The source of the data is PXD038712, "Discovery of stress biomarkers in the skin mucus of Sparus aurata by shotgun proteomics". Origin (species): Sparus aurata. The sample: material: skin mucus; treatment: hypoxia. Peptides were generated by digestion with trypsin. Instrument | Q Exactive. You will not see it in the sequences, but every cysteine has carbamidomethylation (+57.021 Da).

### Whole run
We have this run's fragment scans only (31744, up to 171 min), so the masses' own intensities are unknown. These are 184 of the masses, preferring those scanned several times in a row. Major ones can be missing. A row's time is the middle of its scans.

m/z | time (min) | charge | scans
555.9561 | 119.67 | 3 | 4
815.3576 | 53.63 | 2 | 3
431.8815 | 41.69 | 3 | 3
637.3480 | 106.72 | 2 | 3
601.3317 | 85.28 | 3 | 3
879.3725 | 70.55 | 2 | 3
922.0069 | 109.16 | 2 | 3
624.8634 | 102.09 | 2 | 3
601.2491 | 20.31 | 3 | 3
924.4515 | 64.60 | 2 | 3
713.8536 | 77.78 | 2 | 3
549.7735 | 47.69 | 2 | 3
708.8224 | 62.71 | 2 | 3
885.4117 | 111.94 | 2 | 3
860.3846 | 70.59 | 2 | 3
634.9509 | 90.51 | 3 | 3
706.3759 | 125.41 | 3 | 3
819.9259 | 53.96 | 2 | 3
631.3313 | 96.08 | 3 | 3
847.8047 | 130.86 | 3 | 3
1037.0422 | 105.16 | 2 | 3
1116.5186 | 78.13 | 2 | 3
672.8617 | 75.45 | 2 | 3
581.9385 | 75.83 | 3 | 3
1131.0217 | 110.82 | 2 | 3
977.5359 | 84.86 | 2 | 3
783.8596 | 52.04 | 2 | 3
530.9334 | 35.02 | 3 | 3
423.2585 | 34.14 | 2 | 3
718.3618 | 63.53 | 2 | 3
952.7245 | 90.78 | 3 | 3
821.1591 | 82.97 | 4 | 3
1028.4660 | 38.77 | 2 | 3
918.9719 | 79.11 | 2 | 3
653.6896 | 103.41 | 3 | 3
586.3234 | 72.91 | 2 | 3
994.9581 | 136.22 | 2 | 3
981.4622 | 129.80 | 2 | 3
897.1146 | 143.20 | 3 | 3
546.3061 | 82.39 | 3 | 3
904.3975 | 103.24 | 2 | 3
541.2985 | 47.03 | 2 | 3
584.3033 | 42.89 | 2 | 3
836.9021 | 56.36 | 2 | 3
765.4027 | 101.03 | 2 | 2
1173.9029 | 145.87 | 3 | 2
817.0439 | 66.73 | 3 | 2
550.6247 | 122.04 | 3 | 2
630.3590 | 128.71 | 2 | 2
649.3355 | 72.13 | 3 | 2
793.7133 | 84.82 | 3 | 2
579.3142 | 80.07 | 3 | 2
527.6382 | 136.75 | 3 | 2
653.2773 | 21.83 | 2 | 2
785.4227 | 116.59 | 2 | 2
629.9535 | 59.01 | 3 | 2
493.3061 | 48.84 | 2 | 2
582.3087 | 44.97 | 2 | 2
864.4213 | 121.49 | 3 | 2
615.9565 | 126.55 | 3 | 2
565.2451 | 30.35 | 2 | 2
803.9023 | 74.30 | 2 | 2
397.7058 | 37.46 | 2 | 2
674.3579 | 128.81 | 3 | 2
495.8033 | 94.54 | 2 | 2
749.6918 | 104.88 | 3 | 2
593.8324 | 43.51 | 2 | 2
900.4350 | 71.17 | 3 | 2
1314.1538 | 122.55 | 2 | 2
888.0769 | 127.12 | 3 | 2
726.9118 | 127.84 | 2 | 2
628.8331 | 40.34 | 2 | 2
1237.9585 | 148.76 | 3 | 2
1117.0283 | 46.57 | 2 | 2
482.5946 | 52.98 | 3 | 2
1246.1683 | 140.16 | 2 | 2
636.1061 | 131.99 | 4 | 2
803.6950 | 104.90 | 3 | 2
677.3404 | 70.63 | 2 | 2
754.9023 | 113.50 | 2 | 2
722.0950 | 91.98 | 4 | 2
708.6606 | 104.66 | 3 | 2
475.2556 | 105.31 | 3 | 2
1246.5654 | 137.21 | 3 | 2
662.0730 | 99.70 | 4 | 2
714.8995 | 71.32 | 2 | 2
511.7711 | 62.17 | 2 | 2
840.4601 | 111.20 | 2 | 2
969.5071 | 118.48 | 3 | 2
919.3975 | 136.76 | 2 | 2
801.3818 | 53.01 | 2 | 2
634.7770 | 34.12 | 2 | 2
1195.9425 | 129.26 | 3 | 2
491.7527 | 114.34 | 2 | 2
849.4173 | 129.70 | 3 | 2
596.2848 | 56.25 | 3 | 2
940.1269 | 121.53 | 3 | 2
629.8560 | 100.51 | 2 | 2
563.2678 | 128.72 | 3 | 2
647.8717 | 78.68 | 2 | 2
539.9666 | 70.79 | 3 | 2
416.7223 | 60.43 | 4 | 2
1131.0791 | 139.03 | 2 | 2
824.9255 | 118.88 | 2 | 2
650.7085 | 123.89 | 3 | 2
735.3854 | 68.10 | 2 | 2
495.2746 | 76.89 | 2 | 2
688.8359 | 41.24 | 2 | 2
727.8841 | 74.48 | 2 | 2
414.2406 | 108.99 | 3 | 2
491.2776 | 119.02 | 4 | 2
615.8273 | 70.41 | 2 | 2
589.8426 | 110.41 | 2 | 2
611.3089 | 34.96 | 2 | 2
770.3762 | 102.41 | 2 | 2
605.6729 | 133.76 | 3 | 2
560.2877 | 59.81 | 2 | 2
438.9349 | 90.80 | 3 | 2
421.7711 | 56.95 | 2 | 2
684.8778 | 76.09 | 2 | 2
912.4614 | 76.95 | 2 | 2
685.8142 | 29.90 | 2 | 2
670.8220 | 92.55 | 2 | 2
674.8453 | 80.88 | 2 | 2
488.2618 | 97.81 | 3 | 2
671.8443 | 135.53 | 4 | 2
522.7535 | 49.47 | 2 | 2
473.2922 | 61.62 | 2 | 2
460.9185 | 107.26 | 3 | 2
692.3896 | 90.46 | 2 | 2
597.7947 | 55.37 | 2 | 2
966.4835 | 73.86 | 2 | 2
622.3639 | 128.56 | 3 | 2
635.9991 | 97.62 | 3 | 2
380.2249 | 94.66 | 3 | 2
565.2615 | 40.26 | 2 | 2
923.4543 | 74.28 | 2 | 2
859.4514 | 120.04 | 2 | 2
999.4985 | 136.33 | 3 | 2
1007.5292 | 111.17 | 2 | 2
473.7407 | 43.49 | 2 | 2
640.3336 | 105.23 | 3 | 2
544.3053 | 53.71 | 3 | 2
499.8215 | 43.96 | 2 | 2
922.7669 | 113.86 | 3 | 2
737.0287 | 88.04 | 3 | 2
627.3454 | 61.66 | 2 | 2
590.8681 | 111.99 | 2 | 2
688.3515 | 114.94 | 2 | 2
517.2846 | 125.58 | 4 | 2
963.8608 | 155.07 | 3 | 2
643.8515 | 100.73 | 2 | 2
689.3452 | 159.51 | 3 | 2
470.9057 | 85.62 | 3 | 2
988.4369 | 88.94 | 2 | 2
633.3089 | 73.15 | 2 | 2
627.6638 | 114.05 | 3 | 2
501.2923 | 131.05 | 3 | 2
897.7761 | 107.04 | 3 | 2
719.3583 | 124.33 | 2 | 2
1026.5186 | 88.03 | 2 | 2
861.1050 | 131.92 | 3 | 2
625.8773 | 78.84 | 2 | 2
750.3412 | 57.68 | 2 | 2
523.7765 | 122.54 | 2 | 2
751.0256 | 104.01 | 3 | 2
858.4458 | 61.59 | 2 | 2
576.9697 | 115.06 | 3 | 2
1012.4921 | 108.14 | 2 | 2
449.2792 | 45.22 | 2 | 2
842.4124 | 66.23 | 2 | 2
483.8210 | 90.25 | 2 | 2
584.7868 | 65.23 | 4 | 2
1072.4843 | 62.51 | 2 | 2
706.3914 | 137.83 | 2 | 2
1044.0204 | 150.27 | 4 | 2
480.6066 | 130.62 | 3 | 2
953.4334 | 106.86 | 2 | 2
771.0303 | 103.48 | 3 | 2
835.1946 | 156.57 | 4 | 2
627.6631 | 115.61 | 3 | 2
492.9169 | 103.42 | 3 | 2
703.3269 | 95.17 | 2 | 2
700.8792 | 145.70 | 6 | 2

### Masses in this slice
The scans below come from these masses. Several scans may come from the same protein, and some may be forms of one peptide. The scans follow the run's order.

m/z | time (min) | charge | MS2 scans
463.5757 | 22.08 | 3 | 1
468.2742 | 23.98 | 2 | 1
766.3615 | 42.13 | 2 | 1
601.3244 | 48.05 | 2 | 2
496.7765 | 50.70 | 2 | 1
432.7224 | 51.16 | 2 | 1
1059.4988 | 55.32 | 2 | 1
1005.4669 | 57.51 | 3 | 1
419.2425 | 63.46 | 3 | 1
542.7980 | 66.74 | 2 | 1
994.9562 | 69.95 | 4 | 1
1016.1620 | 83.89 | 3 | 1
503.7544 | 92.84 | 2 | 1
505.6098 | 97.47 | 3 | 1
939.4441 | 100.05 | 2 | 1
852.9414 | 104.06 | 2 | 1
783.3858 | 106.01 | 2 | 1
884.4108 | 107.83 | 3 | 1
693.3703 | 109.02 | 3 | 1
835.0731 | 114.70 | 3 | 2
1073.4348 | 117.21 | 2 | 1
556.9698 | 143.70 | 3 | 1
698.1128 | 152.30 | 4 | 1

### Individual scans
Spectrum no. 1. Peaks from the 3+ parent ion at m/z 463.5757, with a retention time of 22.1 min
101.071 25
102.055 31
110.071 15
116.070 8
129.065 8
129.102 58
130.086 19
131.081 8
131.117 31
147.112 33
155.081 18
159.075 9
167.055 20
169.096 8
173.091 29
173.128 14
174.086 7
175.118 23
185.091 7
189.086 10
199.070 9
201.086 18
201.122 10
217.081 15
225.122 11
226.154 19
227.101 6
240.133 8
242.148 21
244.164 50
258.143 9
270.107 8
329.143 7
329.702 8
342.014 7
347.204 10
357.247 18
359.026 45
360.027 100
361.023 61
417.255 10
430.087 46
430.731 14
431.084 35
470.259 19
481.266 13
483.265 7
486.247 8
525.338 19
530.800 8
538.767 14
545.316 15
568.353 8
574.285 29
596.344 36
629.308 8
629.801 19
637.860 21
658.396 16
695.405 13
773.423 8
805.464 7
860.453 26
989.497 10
Peak identities:
  175.118 y1 +R
  417.255 y3 +NK
  545.316 y4 +Q
  658.396 y5 +L
  329.702 y5^2
  773.423 y6 +D
  860.453 y7 +S
  430.731 y7^2
  989.497 y8 +E
  538.767 y9^2 +S
  574.285 y10^2 +A
  242.148 b2 +LQ
  486.247 y8-18^2
  629.308 y11-18^2
  629.801 y11-17^2
  225.122 b2-17
  101.071 imm. Q
  102.055 imm. E
Top candidate: LQASESDLQNKR
Certainty: very high, 99%
From: TBC1 domain family member 1 (TBC1D1, A0A671TLG7)

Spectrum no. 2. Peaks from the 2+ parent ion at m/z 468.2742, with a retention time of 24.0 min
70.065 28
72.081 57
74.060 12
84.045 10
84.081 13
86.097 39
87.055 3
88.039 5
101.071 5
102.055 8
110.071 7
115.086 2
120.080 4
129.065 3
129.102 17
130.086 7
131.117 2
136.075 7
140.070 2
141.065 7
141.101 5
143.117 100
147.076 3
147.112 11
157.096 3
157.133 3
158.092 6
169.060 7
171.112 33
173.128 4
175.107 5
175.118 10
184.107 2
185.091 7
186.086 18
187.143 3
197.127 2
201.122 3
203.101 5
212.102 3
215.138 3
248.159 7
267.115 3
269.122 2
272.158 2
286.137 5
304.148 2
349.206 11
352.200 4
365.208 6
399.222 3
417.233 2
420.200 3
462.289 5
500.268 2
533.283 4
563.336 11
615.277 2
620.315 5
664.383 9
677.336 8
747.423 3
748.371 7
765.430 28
Peak identities:
  147.112 y1 +K
  248.159 y2 +T
  349.206 y3 +T
  462.289 y4 +L
  563.336 y5 +T
  664.383 y6 +T
  765.430 y7 +T
  171.112 b2 +AV
  272.158 b3 +T
  129.102 y1-18
  130.086 y1-17
  747.423 y7-18
  143.117 a2
  173.128 int(VT-28)
  175.107 int(TT-28)
  185.091 int(TT-18)
  187.143 int(TL-28)
  197.127 int(TL-18)
  201.122 int(VT)
  203.101 int(TT)
  215.138 int(TL)
  286.137 int(TTT-18)
  304.148 int(TTT)
  417.233 int(TTTL)
  72.081 imm. V
  74.060 imm. T
  84.081 imm. K-17
  86.097 imm. L/I
Top candidate: AVTTTLTTK
Certainty: very high, 99%
From: UDP-glucose ceramide glucosyltransferase-like 1 (UGGT1, A0A671YMB6)

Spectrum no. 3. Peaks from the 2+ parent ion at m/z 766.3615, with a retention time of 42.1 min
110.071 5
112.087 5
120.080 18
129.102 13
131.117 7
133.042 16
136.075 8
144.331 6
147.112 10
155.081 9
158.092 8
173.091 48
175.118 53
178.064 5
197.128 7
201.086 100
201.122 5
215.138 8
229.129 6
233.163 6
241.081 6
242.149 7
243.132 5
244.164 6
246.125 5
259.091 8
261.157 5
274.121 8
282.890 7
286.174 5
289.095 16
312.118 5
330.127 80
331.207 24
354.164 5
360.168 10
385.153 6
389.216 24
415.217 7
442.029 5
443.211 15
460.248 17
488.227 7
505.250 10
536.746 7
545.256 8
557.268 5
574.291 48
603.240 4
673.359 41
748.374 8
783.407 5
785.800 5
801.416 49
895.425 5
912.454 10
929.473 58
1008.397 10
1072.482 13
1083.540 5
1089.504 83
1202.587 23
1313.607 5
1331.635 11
Peak identities:
  175.118 y1 +R
  331.207 y3 +GV
  460.248 y4 +E
  574.291 y5 +N
  673.359 y6 +V
  801.416 y7 +Q
  929.473 y8 +Q
  1089.504 y9 +C
  545.256 y9^2
  1202.587 y10 +L
  1331.635 y11 +E
  201.086 b2 +AE
  330.127 b3 +E
  443.211 b4 +L
  603.240 b5 +C
  158.092 y1-17
  557.268 y5-17
  783.407 y7-18
  912.454 y8-17
  536.746 y9-17^2
  1313.607 y11-18
  312.118 b3-18
  173.091 a2
  415.217 a4
  215.138 int(EL-28)
  241.081 int(EE-18)
  243.132 int(EL)
  246.125 int(LC-28)
  259.091 int(EE)
  274.121 int(LC)
  289.095 int(CQ)
  112.087 imm. R-17
  133.042 imm. C(cam)
Top candidate: AEELCQQVNEGVR
Certainty: very high, 99%
From: Intersectin 2b (ITSN2, A0A671UZU7)

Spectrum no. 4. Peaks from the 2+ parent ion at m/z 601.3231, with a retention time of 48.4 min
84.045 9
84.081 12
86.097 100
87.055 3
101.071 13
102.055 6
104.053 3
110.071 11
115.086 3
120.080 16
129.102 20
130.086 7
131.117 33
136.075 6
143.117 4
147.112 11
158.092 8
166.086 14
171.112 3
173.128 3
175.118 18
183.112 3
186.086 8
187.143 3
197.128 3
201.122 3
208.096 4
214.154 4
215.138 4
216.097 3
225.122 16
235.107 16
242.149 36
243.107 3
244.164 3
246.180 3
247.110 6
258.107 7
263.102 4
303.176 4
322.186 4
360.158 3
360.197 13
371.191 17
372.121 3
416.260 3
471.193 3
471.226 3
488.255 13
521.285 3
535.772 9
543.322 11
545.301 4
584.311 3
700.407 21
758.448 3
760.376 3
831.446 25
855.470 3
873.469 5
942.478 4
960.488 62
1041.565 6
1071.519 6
Peak identities:
  175.118 y1 +R
  303.176 y2 +Q
  360.197 y3 +G
  488.255 y4 +Q
  700.407 y6 +VL
  831.446 y7 +M
  960.488 y8 +E
  242.149 b2 +LQ
  371.191 b3 +E
  158.092 y1-17
  471.226 y4-17
  584.311 y5-17
  942.478 y8-18
  1071.519 y9-17
  535.772 y9-18^2
  225.122 b2-17
  214.154 a2
  186.086 int(QG)
  258.107 int(QE)
  360.158 int(EMV)
  84.045 imm. E-18
  86.097 imm. L/I
  101.071 imm. Q
  102.055 imm. E
  104.053 imm. M
Top candidate: LQEMVLQGQR
Certainty: very high, 99%
From: VPS37B subunit of ESCRT-I b (VPS37B, A0A671W6T6)

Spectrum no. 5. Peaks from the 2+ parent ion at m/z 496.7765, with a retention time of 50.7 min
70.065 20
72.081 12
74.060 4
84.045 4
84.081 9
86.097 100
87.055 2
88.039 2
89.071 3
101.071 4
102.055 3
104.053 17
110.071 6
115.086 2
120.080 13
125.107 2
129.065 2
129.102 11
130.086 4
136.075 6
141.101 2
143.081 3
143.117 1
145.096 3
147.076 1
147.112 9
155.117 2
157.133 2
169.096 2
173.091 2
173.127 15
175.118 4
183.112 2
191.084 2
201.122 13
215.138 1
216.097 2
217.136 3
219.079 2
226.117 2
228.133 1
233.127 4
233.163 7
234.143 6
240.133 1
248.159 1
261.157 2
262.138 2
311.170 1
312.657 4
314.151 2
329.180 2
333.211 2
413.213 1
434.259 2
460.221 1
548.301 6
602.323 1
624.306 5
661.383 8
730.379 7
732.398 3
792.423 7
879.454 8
Peak identities:
  147.112 y1 +K
  234.143 y2 +S
  333.211 y3 +V
  434.259 y4 +T
  548.301 y5 +N
  661.383 y6 +L
  792.423 y7 +M
  879.454 y8 +S
  201.122 b2 +LS
  129.102 y1-18
  130.086 y1-17
  183.112 b2-18
  314.151 b3-18
  173.127 a2
  191.084 int(SM-28)
  216.097 int(NT)
  219.079 int(SM)
  228.133 int(LN)
  311.170 int(LNT-18)
  329.180 int(LNT)
  460.221 int(MLNT)
  72.081 imm. V
  74.060 imm. T
  84.081 imm. K-17
  86.097 imm. L/I
  87.055 imm. N
  104.053 imm. M
Top candidate: LSMLNTVSK
Certainty: very high, 99%
From: Endophilin-A (SH3GL1, A0A671WZX0)

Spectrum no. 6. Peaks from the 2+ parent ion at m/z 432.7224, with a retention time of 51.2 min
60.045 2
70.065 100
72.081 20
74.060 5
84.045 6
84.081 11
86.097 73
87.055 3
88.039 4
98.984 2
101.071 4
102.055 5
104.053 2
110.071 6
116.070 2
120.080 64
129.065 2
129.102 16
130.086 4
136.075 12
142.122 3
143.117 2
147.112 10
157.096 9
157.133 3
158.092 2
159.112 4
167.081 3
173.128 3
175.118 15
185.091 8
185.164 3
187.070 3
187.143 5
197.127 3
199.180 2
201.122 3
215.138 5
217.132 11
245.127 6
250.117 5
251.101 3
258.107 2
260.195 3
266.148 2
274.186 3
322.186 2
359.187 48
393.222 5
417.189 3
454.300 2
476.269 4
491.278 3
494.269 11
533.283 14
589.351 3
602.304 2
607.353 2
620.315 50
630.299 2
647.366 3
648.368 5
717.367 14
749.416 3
Peak identities:
  175.118 y1 +R
  274.186 y2 +V
  533.283 y4 +VC
  620.315 y5 +S
  717.367 y6 +P
  359.187 y6^2
  245.127 b2 +FP
  158.092 y1-17
  417.189 y3-17
  602.304 y5-18
  217.132 a2
  157.096 int(PS-28)
  167.081 int(PS-18)
  185.091 int(PS)
  60.045 imm. S
  70.065 imm. P
  72.081 imm. V
  120.080 imm. F
Top candidate: FPSVCVR
Certainty: very high, 98%
From: Galactose-specific lectin nattectin-like (LOC115584950, A0A671U3W7)

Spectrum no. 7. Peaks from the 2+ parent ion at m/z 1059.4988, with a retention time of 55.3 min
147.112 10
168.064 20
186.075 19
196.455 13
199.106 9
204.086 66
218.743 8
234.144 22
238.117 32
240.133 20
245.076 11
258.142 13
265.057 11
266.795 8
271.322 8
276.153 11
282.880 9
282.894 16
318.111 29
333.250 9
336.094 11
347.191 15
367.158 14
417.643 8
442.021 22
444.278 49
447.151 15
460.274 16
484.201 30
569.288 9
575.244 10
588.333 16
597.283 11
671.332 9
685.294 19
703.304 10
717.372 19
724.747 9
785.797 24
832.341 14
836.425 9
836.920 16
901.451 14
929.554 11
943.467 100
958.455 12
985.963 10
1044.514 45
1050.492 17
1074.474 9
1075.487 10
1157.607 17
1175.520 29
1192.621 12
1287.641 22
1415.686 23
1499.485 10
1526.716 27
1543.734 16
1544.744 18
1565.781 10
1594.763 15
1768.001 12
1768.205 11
Peak identities:
  147.112 y1 +K
  276.153 y2 +E
  347.191 y3 +A
  460.274 y4 +L
  588.333 y5 +Q
  717.372 y6 +E
  943.467 y8 +PE
  1044.514 y9 +T
  1157.607 y10 +L
  1415.686 y12 +EE
  1543.734 y13 +Q
  836.425 y14^2 +K
  958.455 y16^2 +DE
  318.111 b3 +AMD
  447.151 b4 +E
  575.244 b5 +K
  703.304 b6 +Q
  832.341 b7 +E
  1074.474 b9 +EL
  1175.520 b10 +T
  258.142 y2-18
  1526.716 y13-17
  685.294 b6-18
  1050.492 precursor-18^2
  199.106 int(TP)
  245.076 int(DE)
  484.201 int(PEEQ)
  597.283 int(PEEQL)
  836.920 y14^2 iso1
  1544.744 y13 iso1
Top candidate: AMDEKQEELTPEEQLAEK
Certainty: very high, 99%
From: Eukaryotic translation initiation factor 3 subunit J (EIF3J, A0A671VB97)

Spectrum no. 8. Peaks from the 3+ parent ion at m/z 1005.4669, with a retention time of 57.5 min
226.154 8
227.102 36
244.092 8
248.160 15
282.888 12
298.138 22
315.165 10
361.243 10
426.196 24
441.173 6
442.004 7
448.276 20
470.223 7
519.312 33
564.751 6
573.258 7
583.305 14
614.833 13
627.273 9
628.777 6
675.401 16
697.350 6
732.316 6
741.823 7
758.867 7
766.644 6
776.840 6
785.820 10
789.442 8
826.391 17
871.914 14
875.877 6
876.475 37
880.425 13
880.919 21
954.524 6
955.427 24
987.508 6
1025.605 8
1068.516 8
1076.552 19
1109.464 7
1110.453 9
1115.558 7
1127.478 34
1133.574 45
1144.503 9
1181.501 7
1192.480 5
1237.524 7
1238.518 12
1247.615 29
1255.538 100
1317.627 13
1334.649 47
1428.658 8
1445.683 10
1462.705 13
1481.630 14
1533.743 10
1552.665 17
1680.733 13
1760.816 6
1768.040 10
Peak identities:
  248.160 y2 +TK
  361.243 y3 +L
  448.276 y4 +S
  519.312 y5 +A
  675.401 y7 +GV
  789.442 y8 +N
  876.475 y9 +S
  1076.552 y11 +AE
  1133.574 y12 +G
  1247.615 y13 +N
  1334.649 y14 +S
  1462.705 y15 +Q
  1533.743 y16 +A
  880.425 y18^2 +PE
  226.154 b2 +KP
  470.223 b4 +DE
  583.305 b5 +L
  697.350 b6 +N
  826.391 b7 +E
  955.427 b8 +E
  1127.478 b10 +GD
  1255.538 b11 +Q
  1481.630 b13 +PE
  1552.665 b14 +A
  776.840 b14^2
  1680.733 b15 +Q
  987.508 y10-18
  1115.558 y12-18
  1317.627 y14-17
  1445.683 y15-17
  758.867 y16-17^2
  871.914 y18-17^2
  227.102 b4-17^2
  1109.464 b10-18
  1110.453 b10-17
  1237.524 b11-18
  1238.518 b11-17
  732.316 b13-18^2
  875.877 b16-17^2
  244.092 int(NE)
  298.138 int(PEA)
  315.165 int(GVAS)
  426.196 int(QPEA)
  627.273 int(PEAQSN)
Top candidate: KPDELNEEGDQPEAQSNGAESNGVASLTK
Certainty: very high, 99%
From: ATP-binding cassette sub-family F member 2 (ABCF2, A0A671YEQ8)

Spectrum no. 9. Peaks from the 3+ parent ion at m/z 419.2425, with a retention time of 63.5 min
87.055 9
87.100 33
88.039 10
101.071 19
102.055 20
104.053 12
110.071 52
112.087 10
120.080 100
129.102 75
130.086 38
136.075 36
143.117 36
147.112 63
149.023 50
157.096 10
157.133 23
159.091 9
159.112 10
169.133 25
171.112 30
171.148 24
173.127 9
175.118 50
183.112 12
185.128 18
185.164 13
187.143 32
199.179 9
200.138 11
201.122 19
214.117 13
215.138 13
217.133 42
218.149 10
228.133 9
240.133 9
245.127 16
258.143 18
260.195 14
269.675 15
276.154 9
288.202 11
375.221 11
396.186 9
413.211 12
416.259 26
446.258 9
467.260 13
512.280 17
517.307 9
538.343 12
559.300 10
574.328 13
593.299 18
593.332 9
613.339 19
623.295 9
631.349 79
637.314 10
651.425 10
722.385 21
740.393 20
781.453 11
Peak identities:
  175.118 y1 +R
  288.202 y2 +L
  416.259 y4 +GA
  517.307 y5 +T
  574.328 y6 +G
  631.349 y7 +G
  157.096 b2 +VG
  214.117 b3 +G
  512.280 b6 +VQA
  613.339 y7-18
  722.385 b9-17
  129.102 a2
  228.133 int(LGG)
  101.071 imm. Q
  112.087 imm. R-17
Top candidate: VGGVQALGGTGALR
Certainty: very high, 99%
From: Aspartate aminotransferase (GOT1, A0A671WT87)

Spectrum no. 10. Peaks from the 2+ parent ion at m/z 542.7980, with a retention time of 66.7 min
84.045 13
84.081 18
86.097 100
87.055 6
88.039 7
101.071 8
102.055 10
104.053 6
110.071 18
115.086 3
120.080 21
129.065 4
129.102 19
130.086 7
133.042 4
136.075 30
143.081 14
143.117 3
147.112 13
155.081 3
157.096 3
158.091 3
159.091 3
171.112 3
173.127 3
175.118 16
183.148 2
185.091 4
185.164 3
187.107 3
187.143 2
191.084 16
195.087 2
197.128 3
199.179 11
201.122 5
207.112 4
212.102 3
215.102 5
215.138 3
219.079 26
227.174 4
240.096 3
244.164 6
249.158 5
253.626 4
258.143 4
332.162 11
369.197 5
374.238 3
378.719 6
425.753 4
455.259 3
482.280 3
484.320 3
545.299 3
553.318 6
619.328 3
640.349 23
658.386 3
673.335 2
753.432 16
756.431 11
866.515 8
Peak identities:
  175.118 y1 +R
  369.197 y3 +GH
  482.280 y4 +I
  553.318 y5 +A
  640.349 y6 +S
  753.432 y7 +L
  866.515 y8 +L
  219.079 b2 +SM
  332.162 b3 +L
  158.091 y1-17
  191.084 a2
  143.117 int(IG-28)
  171.112 int(IG)
  173.127 int(LS-28)
  195.087 int(GH)
  199.179 int(LL-28)
  201.122 int(LS)
  227.174 int(LL)
  86.097 imm. L/I
  104.053 imm. M
  110.071 imm. H
Top candidate: SMLLSAIGHR
Certainty: very high, 99%
From: ATP-binding cassette sub-family F member 2 (ABCF2, A0A671YEQ8)

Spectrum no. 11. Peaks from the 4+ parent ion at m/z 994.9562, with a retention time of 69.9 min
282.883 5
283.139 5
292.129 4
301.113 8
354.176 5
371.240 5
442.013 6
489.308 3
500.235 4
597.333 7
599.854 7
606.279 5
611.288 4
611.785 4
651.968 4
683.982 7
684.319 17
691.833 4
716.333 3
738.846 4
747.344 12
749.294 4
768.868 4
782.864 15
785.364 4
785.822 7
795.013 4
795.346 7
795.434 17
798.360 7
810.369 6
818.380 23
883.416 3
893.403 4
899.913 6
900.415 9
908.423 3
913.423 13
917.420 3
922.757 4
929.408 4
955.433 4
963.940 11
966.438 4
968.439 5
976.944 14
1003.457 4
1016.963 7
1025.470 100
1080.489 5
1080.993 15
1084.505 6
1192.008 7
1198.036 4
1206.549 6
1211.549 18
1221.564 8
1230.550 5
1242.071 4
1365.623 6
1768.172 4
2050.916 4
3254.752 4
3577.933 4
Peak identities: nothing assigned
Top candidate: unidentified

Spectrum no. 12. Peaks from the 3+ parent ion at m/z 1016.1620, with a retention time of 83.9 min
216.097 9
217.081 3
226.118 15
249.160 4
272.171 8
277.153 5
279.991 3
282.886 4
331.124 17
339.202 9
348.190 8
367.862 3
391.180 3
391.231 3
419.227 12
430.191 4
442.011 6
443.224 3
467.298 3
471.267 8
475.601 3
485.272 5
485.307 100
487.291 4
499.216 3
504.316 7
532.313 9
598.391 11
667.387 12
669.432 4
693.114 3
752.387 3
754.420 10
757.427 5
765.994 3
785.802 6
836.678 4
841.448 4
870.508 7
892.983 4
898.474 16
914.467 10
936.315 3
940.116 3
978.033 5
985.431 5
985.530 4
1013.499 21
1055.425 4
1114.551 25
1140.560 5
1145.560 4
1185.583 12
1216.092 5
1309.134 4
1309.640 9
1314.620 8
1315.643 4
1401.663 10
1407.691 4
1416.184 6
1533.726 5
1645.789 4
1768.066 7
Peak identities:
  272.171 y2 +PR
  471.267 y4 +AQ
  667.387 y6 +PV
  754.420 y7 +S
  841.448 y8 +S
  898.474 y9 +G
  1013.499 y10 +N(+0.98)
  1114.551 y11 +T
  1185.583 y12 +A
  1314.620 y13 +E
  1401.663 y14 +S
  1216.092 y24^2
  1309.134 y26^2 +SV
  1416.184 y28^2 +DV
  216.097 b2 +SQ
  331.124 b3 +D
  430.191 b4 +V
  914.467 b9
  277.153 y5-17^2
  1407.691 y28-17^2
  499.216 b5-18
  1309.640 y26^2 iso1
Top candidate: SQDVSVAARPSPSSYLSEATN(+0.98)GSSPVAQPR
Certainty: very high, 99%
From: VPS37B subunit of ESCRT-I b (VPS37B, A0A671W6T6)

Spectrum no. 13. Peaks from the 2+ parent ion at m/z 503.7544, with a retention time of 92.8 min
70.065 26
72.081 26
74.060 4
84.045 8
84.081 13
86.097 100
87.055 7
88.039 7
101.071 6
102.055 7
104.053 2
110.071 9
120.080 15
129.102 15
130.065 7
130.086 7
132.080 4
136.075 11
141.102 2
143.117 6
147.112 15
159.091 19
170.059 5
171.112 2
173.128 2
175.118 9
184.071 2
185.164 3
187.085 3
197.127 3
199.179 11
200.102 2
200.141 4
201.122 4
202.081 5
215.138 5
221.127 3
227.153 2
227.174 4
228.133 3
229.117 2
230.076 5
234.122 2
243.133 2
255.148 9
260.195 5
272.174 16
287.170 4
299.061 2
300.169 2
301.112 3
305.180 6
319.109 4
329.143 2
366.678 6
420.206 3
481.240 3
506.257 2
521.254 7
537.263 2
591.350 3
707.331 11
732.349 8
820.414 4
Peak identities:
  147.112 y1 +K
  305.180 y3 +GT
  420.206 y4 +D
  521.254 y5 +T
  707.331 y6 +W
  820.414 y7 +L
  300.169 b2 +WL
  129.102 y1-18
  130.086 y1-17
  287.170 y3-18
  272.174 a2
  74.060 imm. T
  84.081 imm. K-17
  86.097 imm. L/I
  88.039 imm. D
  159.091 imm. W
Top candidate: WLWTDGTK
Certainty: very high, 99%
From: Galactose-specific lectin nattectin-like (LOC115584950, A0A671U3W7)

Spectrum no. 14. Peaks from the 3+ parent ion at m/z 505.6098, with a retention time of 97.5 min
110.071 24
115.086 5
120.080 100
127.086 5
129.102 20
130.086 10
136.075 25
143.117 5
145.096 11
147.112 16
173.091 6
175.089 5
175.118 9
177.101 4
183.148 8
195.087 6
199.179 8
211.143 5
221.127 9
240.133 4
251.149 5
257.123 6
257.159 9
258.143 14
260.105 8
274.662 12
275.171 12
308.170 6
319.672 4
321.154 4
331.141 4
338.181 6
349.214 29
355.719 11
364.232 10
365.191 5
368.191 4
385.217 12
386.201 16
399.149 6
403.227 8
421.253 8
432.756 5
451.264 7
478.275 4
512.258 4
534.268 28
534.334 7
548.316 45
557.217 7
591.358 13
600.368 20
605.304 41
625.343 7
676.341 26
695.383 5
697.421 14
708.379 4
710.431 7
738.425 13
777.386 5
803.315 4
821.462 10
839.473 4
Peak identities:
  147.112 y1 +K
  275.171 y2 +Q
  403.227 y3 +Q
  534.268 y4 +M
  605.304 y5 +A
  676.341 y6 +A
  777.386 y7 +T
  364.232 b3 +ILH
  421.253 b4 +G
  534.334 b5 +L
  591.358 b6 +G
  738.425 b7 +F
  839.473 b8 +T
  129.102 y1-18
  130.086 y1-17
  257.159 y2-18
  258.143 y2-17
  385.217 y3-18
  386.201 y3-17
  821.462 b8-18
  199.179 a2
  710.431 a7
  145.096 int(TA-28)
  173.091 int(TA)
  195.087 int(HG)
  251.149 int(LH)
  257.123 int(QQ)
  260.105 int(MQ)
  308.170 int(LHG)
  331.141 int(AMQ)
  365.191 int(HGLG)
  110.071 imm. H
  120.080 imm. F
Top candidate: ILHGLGFTAAMQQK
Certainty: very high, 99%
From: ATP-binding cassette sub-family F member 2 (ABCF2, A0A671YEQ8)

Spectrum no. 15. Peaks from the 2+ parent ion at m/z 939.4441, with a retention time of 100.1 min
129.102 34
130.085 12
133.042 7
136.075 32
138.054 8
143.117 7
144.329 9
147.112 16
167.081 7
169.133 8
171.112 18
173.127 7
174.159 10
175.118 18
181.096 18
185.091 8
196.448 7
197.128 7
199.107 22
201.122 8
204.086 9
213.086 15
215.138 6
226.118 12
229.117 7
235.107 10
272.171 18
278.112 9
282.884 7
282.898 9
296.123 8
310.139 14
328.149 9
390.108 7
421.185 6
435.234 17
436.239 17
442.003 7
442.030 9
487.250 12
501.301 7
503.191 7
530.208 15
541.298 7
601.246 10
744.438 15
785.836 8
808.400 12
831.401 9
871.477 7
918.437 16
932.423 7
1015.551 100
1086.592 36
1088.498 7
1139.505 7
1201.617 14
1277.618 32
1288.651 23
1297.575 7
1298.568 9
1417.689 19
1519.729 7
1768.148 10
Peak identities:
  175.118 y1 +R
  272.171 y2 +P
  435.234 y3 +Y
  744.438 y6 +PVI
  1015.551 y9 +PSS
  1086.592 y10 +A
  1201.617 y11 +D
  1288.651 y12 +S
  1417.689 y13 +E
  808.400 y15^2 +PT
  235.107 a2
  310.139 int(PTE-18)
  328.149 int(PTE)
  530.208 int(PTESD)
  601.246 int(PTESDA)
  136.075 imm. Y
Top candidate: DFPTESDAPSSPVIYPR
Certainty: high, 90%
From: MHC class II alpha antigen (Spau-DAA, Q4U1B9)

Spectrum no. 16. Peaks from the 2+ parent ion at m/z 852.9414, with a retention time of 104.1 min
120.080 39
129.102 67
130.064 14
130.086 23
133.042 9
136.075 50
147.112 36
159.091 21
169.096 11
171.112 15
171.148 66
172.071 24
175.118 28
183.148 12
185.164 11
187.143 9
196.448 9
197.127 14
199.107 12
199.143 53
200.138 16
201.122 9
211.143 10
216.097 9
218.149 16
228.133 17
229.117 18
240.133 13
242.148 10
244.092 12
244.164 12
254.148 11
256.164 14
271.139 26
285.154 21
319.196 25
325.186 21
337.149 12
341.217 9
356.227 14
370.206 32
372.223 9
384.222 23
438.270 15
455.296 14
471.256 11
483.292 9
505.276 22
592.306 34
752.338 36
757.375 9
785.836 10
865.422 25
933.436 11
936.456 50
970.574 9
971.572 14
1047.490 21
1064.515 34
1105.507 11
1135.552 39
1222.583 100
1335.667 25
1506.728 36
Peak identities:
  147.112 y1 +K
  218.149 y2 +A
  319.196 y3 +T
  505.276 y4 +W
  592.306 y5 +S
  752.338 y6 +C
  865.422 y7 +L
  936.456 y8 +A
  1064.515 y9 +Q
  1135.552 y10 +A
  1222.583 y11 +S
  1335.667 y12 +L
  1506.728 y14 +GN
  199.143 b2 +VV
  256.164 b3 +G
  370.206 b4 +N
  483.292 b5 +L
  129.102 y1-18
  130.086 y1-17
  200.138 y2-18
  201.122 y2-17
  1047.490 y9-17
  171.148 a2
  455.296 a5
  172.071 int(GN)
  228.133 int(NL)
  271.139 int(VGN)
  285.154 int(GNL)
  384.222 int(VGNL)
  133.042 imm. C(cam)
  159.091 imm. W
Top candidate: VVGNLSAQALCSWTAK
Certainty: very high, 99%
From: Intersectin 2b (ITSN2, A0A671UZU7)

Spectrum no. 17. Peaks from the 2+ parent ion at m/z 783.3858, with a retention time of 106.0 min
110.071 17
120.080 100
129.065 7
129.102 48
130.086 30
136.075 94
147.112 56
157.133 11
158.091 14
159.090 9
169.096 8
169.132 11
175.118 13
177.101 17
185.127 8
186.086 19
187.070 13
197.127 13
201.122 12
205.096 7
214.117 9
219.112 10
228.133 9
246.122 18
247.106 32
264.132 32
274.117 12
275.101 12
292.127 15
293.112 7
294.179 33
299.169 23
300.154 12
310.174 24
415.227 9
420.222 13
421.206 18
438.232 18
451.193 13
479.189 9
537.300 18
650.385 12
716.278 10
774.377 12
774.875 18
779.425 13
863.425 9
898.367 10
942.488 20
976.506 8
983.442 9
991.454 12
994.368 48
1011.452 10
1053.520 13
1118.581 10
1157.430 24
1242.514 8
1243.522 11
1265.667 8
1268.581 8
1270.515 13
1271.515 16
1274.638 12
Peak identities:
  147.112 y1 +K
  310.174 y2 +Y
  438.232 y3 +Q
  537.300 y4 +V
  650.385 y5 +L
  779.425 y6 +E
  942.488 y7 +Y
  1274.638 y10 +GFQ
  292.127 b2 +QY
  129.102 y1-18
  130.086 y1-17
  420.222 y3-18
  421.206 y3-17
  1053.520 y8-17
  274.117 b2-18
  275.101 b2-17
  479.189 b4-17
  898.367 b7-18
  1011.452 b8-18
  264.132 a2
  774.377 precursor-18^2
  774.875 precursor-17^2
  177.101 int(GF-28)
  205.096 int(GF)
  228.133 int(VQ)
  293.112 int(YE)
  120.080 imm. F
  136.075 imm. Y
Top candidate: QYGFQYELVQYK
Certainty: very high, 99%
From: UDP-glucose ceramide glucosyltransferase-like 1 (UGGT1, A0A671YMB6)

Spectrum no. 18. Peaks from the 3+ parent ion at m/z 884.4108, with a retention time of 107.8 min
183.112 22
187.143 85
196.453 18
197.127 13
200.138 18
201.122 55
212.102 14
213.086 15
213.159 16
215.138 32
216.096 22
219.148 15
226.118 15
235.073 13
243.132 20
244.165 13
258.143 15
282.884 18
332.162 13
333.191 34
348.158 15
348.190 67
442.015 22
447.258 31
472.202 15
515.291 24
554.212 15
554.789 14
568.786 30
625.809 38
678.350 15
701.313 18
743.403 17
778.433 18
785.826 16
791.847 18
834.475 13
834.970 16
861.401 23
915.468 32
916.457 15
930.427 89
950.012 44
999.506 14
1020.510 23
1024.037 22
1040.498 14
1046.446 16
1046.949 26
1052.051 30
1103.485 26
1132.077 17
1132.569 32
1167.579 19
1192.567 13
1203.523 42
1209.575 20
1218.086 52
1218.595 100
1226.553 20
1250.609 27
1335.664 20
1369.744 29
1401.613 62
Peak identities:
  333.191 y2 +WK
  930.427 y7
  1203.523 y10 +GTD
  1401.613 y12 +PT
  701.313 y12^2
  1046.446 y18^2
  201.122 b2 +SI
  348.190 b3 +F
  447.258 b4 +V
  999.506 b9
  568.786 b10^2 +H
  1250.609 b11 +N
  625.809 b11^2
  861.401 b16^2
  183.112 b2-18
  472.202 int(PTGTD)
  1046.949 y18^2 iso1
Top candidate: SIFVLHACAHNPTGTDPNQEEWK
Certainty: high, 90%
From: Aspartate aminotransferase (GOT1, A0A671WT87)

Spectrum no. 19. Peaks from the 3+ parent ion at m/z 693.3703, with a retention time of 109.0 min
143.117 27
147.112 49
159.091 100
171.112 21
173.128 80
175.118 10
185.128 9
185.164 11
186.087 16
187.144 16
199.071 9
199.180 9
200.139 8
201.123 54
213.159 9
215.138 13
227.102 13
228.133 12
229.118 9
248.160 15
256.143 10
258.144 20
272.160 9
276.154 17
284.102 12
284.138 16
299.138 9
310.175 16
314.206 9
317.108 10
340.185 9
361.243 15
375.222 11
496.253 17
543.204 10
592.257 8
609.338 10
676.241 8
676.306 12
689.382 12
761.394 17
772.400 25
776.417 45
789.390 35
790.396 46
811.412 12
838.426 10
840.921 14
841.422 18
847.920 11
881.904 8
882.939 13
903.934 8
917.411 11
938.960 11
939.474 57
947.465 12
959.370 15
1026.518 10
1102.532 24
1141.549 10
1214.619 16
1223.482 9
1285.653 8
Peak identities:
  147.112 y1 +K
  276.154 y2 +E
  592.257 y5 +SND
  1026.518 y9
  1141.549 y10 +D
  790.396 y14^2
  882.939 y16^2 +AN
  939.474 y17^2 +I
  201.123 b2 +SL
  314.206 b3 +I
  258.144 y2-18
  173.128 a2
  272.160 int(ALS)
  317.108 int(SND)
  340.185 int(PEL)
Top candidate: SLIANPELVDHLALSNDEK
Certainty: high, 85%
From: Exosome complex exonuclease RRP44 (DIS3, A0A671TU16)

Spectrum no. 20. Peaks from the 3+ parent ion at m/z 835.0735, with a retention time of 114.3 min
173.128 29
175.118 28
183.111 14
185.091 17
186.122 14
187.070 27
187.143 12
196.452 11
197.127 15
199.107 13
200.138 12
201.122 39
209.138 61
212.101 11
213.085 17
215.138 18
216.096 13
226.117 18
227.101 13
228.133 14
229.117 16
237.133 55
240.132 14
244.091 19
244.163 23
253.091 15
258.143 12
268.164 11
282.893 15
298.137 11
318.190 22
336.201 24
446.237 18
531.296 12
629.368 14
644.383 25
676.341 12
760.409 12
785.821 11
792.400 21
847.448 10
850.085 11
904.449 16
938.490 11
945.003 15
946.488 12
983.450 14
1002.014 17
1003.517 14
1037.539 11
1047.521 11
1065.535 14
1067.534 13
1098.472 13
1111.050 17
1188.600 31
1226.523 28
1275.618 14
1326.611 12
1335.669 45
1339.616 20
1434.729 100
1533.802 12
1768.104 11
Peak identities:
  531.296 y4
  983.450 y8
  1098.472 y9 +D
  1226.523 y11 +GA
  1339.616 y12 +L
  792.400 b6
  446.237 b7^2 +V
  1065.535 b9 +SS
  1047.521 b9-18
  1037.539 a9
Top candidate: RFPYVEVSSVLGADSSYDNNRK
Certainty: high, 90%
From: UDP-glucose ceramide glucosyltransferase-like 1 (UGGT1, A0A671YMB6)

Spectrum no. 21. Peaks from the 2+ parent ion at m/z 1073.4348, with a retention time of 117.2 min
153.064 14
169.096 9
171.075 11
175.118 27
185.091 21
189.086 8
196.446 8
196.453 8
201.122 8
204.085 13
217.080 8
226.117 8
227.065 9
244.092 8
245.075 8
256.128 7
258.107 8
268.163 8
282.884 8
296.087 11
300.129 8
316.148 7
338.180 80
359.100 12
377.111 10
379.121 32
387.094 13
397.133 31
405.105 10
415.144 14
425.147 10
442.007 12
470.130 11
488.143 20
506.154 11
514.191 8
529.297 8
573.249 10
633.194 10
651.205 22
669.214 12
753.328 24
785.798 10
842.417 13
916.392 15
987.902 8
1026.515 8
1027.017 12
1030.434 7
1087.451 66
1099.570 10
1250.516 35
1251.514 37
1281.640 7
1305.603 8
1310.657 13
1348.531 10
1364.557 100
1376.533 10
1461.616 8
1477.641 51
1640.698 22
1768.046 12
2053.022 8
Peak identities:
  175.118 y1 +R
  338.180 y2 +Y
  753.328 y5 +WND
  916.392 y6 +Y
  1030.434 y7 +N
  1087.451 y8 +G
  1250.516 y9 +Y
  1364.557 y10 +N
  1477.641 y11 +I
  1640.698 y12 +Y
  245.075 b2 +ED
  405.105 b3 +C
  506.154 b4 +T
  669.214 b5 +Y
  227.065 b2-18
  387.094 b3-18
  488.143 b4-18
  651.205 b5-18
  217.080 a2
  377.111 a3
  425.147 int(CTY)
  1251.514 y9 iso1
Top candidate: EDCTYINYGNYWNDYR
Certainty: very high, 99%
From: Galactose-specific lectin nattectin-like (LOC115584950, A0A671U3W7)

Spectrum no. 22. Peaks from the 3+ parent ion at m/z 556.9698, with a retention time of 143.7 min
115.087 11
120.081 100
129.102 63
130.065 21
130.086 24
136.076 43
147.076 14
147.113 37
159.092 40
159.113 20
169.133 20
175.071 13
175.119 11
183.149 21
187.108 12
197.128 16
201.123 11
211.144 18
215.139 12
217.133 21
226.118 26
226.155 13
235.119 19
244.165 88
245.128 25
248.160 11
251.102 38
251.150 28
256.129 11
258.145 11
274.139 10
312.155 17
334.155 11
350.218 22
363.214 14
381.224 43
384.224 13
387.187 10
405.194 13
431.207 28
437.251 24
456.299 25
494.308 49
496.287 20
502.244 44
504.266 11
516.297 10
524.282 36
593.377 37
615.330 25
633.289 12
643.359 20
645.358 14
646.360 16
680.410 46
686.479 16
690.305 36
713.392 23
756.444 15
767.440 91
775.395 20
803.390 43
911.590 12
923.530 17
Peak identities:
  147.113 y1 +K
  244.165 y2 +P
  381.224 y3 +H
  494.308 y4 +I
  593.377 y5 +V
  680.410 y6 +S
  767.440 y7 +S
  384.224 y7^2
  923.530 y9 +GV
  211.144 b2 +LP
  615.330 b5 +FWA
  803.390 b7 +MG
  129.102 y1-18
  130.086 y1-17
  226.155 y2-18
  363.214 y3-18
  183.149 a2
  775.395 a7
  147.076 int(SS-28)
  159.113 int(VS-28)
  175.071 int(SS)
  187.108 int(VS)
  217.133 int(PF-28)
  235.119 int(HP)
  245.128 int(PF)
  251.150 int(IH)
  256.129 int(VSS-18)
  274.139 int(VSS)
  334.155 int(FW)
  350.218 int(VIH)
  405.194 int(FWA)
  431.207 int(PFW)
  437.251 int(SVIH)
  502.244 int(PFWA)
  633.289 int(PFWAM)
  690.305 int(PFWAMG)
  120.081 imm. F
  159.092 imm. W
Top candidate: LPFWAMGVSSVIHPK
Certainty: very high, 99%
From: Oxygen-dependent coproporphyrinogen-III oxidase, mitochondrial (CPOX, A0A671YYS3)

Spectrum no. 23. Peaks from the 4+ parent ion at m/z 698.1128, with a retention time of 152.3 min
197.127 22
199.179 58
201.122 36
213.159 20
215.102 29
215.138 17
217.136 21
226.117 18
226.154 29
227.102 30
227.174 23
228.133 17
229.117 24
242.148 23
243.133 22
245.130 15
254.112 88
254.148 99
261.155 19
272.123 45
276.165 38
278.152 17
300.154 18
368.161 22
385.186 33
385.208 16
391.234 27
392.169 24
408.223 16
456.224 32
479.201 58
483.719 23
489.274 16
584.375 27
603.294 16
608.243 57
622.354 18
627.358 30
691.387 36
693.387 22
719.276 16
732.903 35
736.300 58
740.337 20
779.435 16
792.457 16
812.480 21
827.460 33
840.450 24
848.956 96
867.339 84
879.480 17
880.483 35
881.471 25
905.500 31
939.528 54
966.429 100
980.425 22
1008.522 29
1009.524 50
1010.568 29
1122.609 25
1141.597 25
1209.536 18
Peak identities:
  392.169 y3 +GCR
  479.201 y4 +S
  608.243 y5 +E
  736.300 y6 +Q
  867.339 y7 +M
  980.425 y8 +L
  227.174 b2 +LI
  627.358 b12^2
  691.387 b13^2 +Q
  848.956 b16^2 +TVD
  905.500 b17^2 +L
  719.276 y6-17
  732.903 b14-18^2
  840.450 b16-17^2
  199.179 a2
  228.133 int(GLG)
Top candidate: LIGQHLHGLGLNQTVDLLMQESGCR
Certainty: high, 90%
From: WD repeat-containing protein 26 (WDR26, A0A671WVT3)

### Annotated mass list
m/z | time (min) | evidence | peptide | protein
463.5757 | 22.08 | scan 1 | LQASESDLQNKR | TBC1D1
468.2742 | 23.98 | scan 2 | AVTTTLTTK | UGGT1
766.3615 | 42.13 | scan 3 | AEELCQQVNEGVR | ITSN2
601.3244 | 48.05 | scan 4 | LQEMVLQGQR | VPS37B
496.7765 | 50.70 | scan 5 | LSMLNTVSK | SH3GL1
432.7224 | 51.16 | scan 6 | FPSVCVR | Galactose-specific lectin nattectin-like (A0A671U3W7)
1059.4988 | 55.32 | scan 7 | AMDEKQEELTPEEQLAEK | EIF3J
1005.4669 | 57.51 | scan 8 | KPDELNEEGDQPEAQSNGAESNGVASLTK | ABCF2
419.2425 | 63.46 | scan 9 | VGGVQALGGTGALR | GOT1
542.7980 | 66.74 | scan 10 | SMLLSAIGHR | ABCF2
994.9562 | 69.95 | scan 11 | unknown | -
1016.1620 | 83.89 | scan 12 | SQDVSVAARPSPSSYLSEATN(+0.98)GSSPVAQPR | VPS37B
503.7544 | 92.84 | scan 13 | WLWTDGTK | Galactose-specific lectin nattectin-like (A0A671U3W7)
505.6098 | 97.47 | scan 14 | ILHGLGFTAAMQQK | ABCF2
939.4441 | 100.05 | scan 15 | DFPTESDAPSSPVIYPR | Spau-DAA
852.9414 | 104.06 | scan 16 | VVGNLSAQALCSWTAK | ITSN2
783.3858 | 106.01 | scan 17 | QYGFQYELVQYK | UGGT1
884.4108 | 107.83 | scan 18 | SIFVLHACAHNPTGTDPNQEEWK | GOT1
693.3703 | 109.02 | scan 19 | SLIANPELVDHLALSNDEK | DIS3
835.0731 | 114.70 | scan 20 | RFPYVEVSSVLGADSSYDNNRK | UGGT1
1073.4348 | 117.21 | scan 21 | EDCTYINYGNYWNDYR | Galactose-specific lectin nattectin-like (A0A671U3W7)
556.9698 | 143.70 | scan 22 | LPFWAMGVSSVIHPK | CPOX
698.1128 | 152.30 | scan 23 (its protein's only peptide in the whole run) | LIGQHLHGLGLNQTVDLLMQESGCR | WDR26 (rests on one peptide)

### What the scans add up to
- Scans 2, 17 and 20: 3 peptides of UDP-glucose ceramide glucosyltransferase-like 1 (UGGT1, A0A671YMB6). These scans cover residues 38-46, 587-608 and 1301-1312 of its 1539 residues.
- Scans 3 and 16: 2 peptides of Intersectin 2b (ITSN2, A0A671UZU7). These scans cover residues 544-559 and 1029-1041 of its 1332 residues.
- Scans 4 and 12: 2 peptides of VPS37B subunit of ESCRT-I b (VPS37B, A0A671W6T6). These scans cover residues 157-166 and 177-206 of its 286 residues.
- Scans 6, 13 and 21: 3 peptides of Galactose-specific lectin nattectin-like (LOC115584950, A0A671U3W7). These scans cover residues 108-115, 133-148 and 153-159 of its 161 residues.
- Scans 8, 10 and 14: 3 peptides of ATP-binding cassette sub-family F member 2 (ABCF2, A0A671YEQ8). These scans cover residues 85-113, 180-189 and 266-279 of its 671 residues.
- Scans 9 and 18: 2 peptides of Aspartate aminotransferase (GOT1, A0A671WT87). These scans cover residues 102-115 and 186-208 of its 414 residues.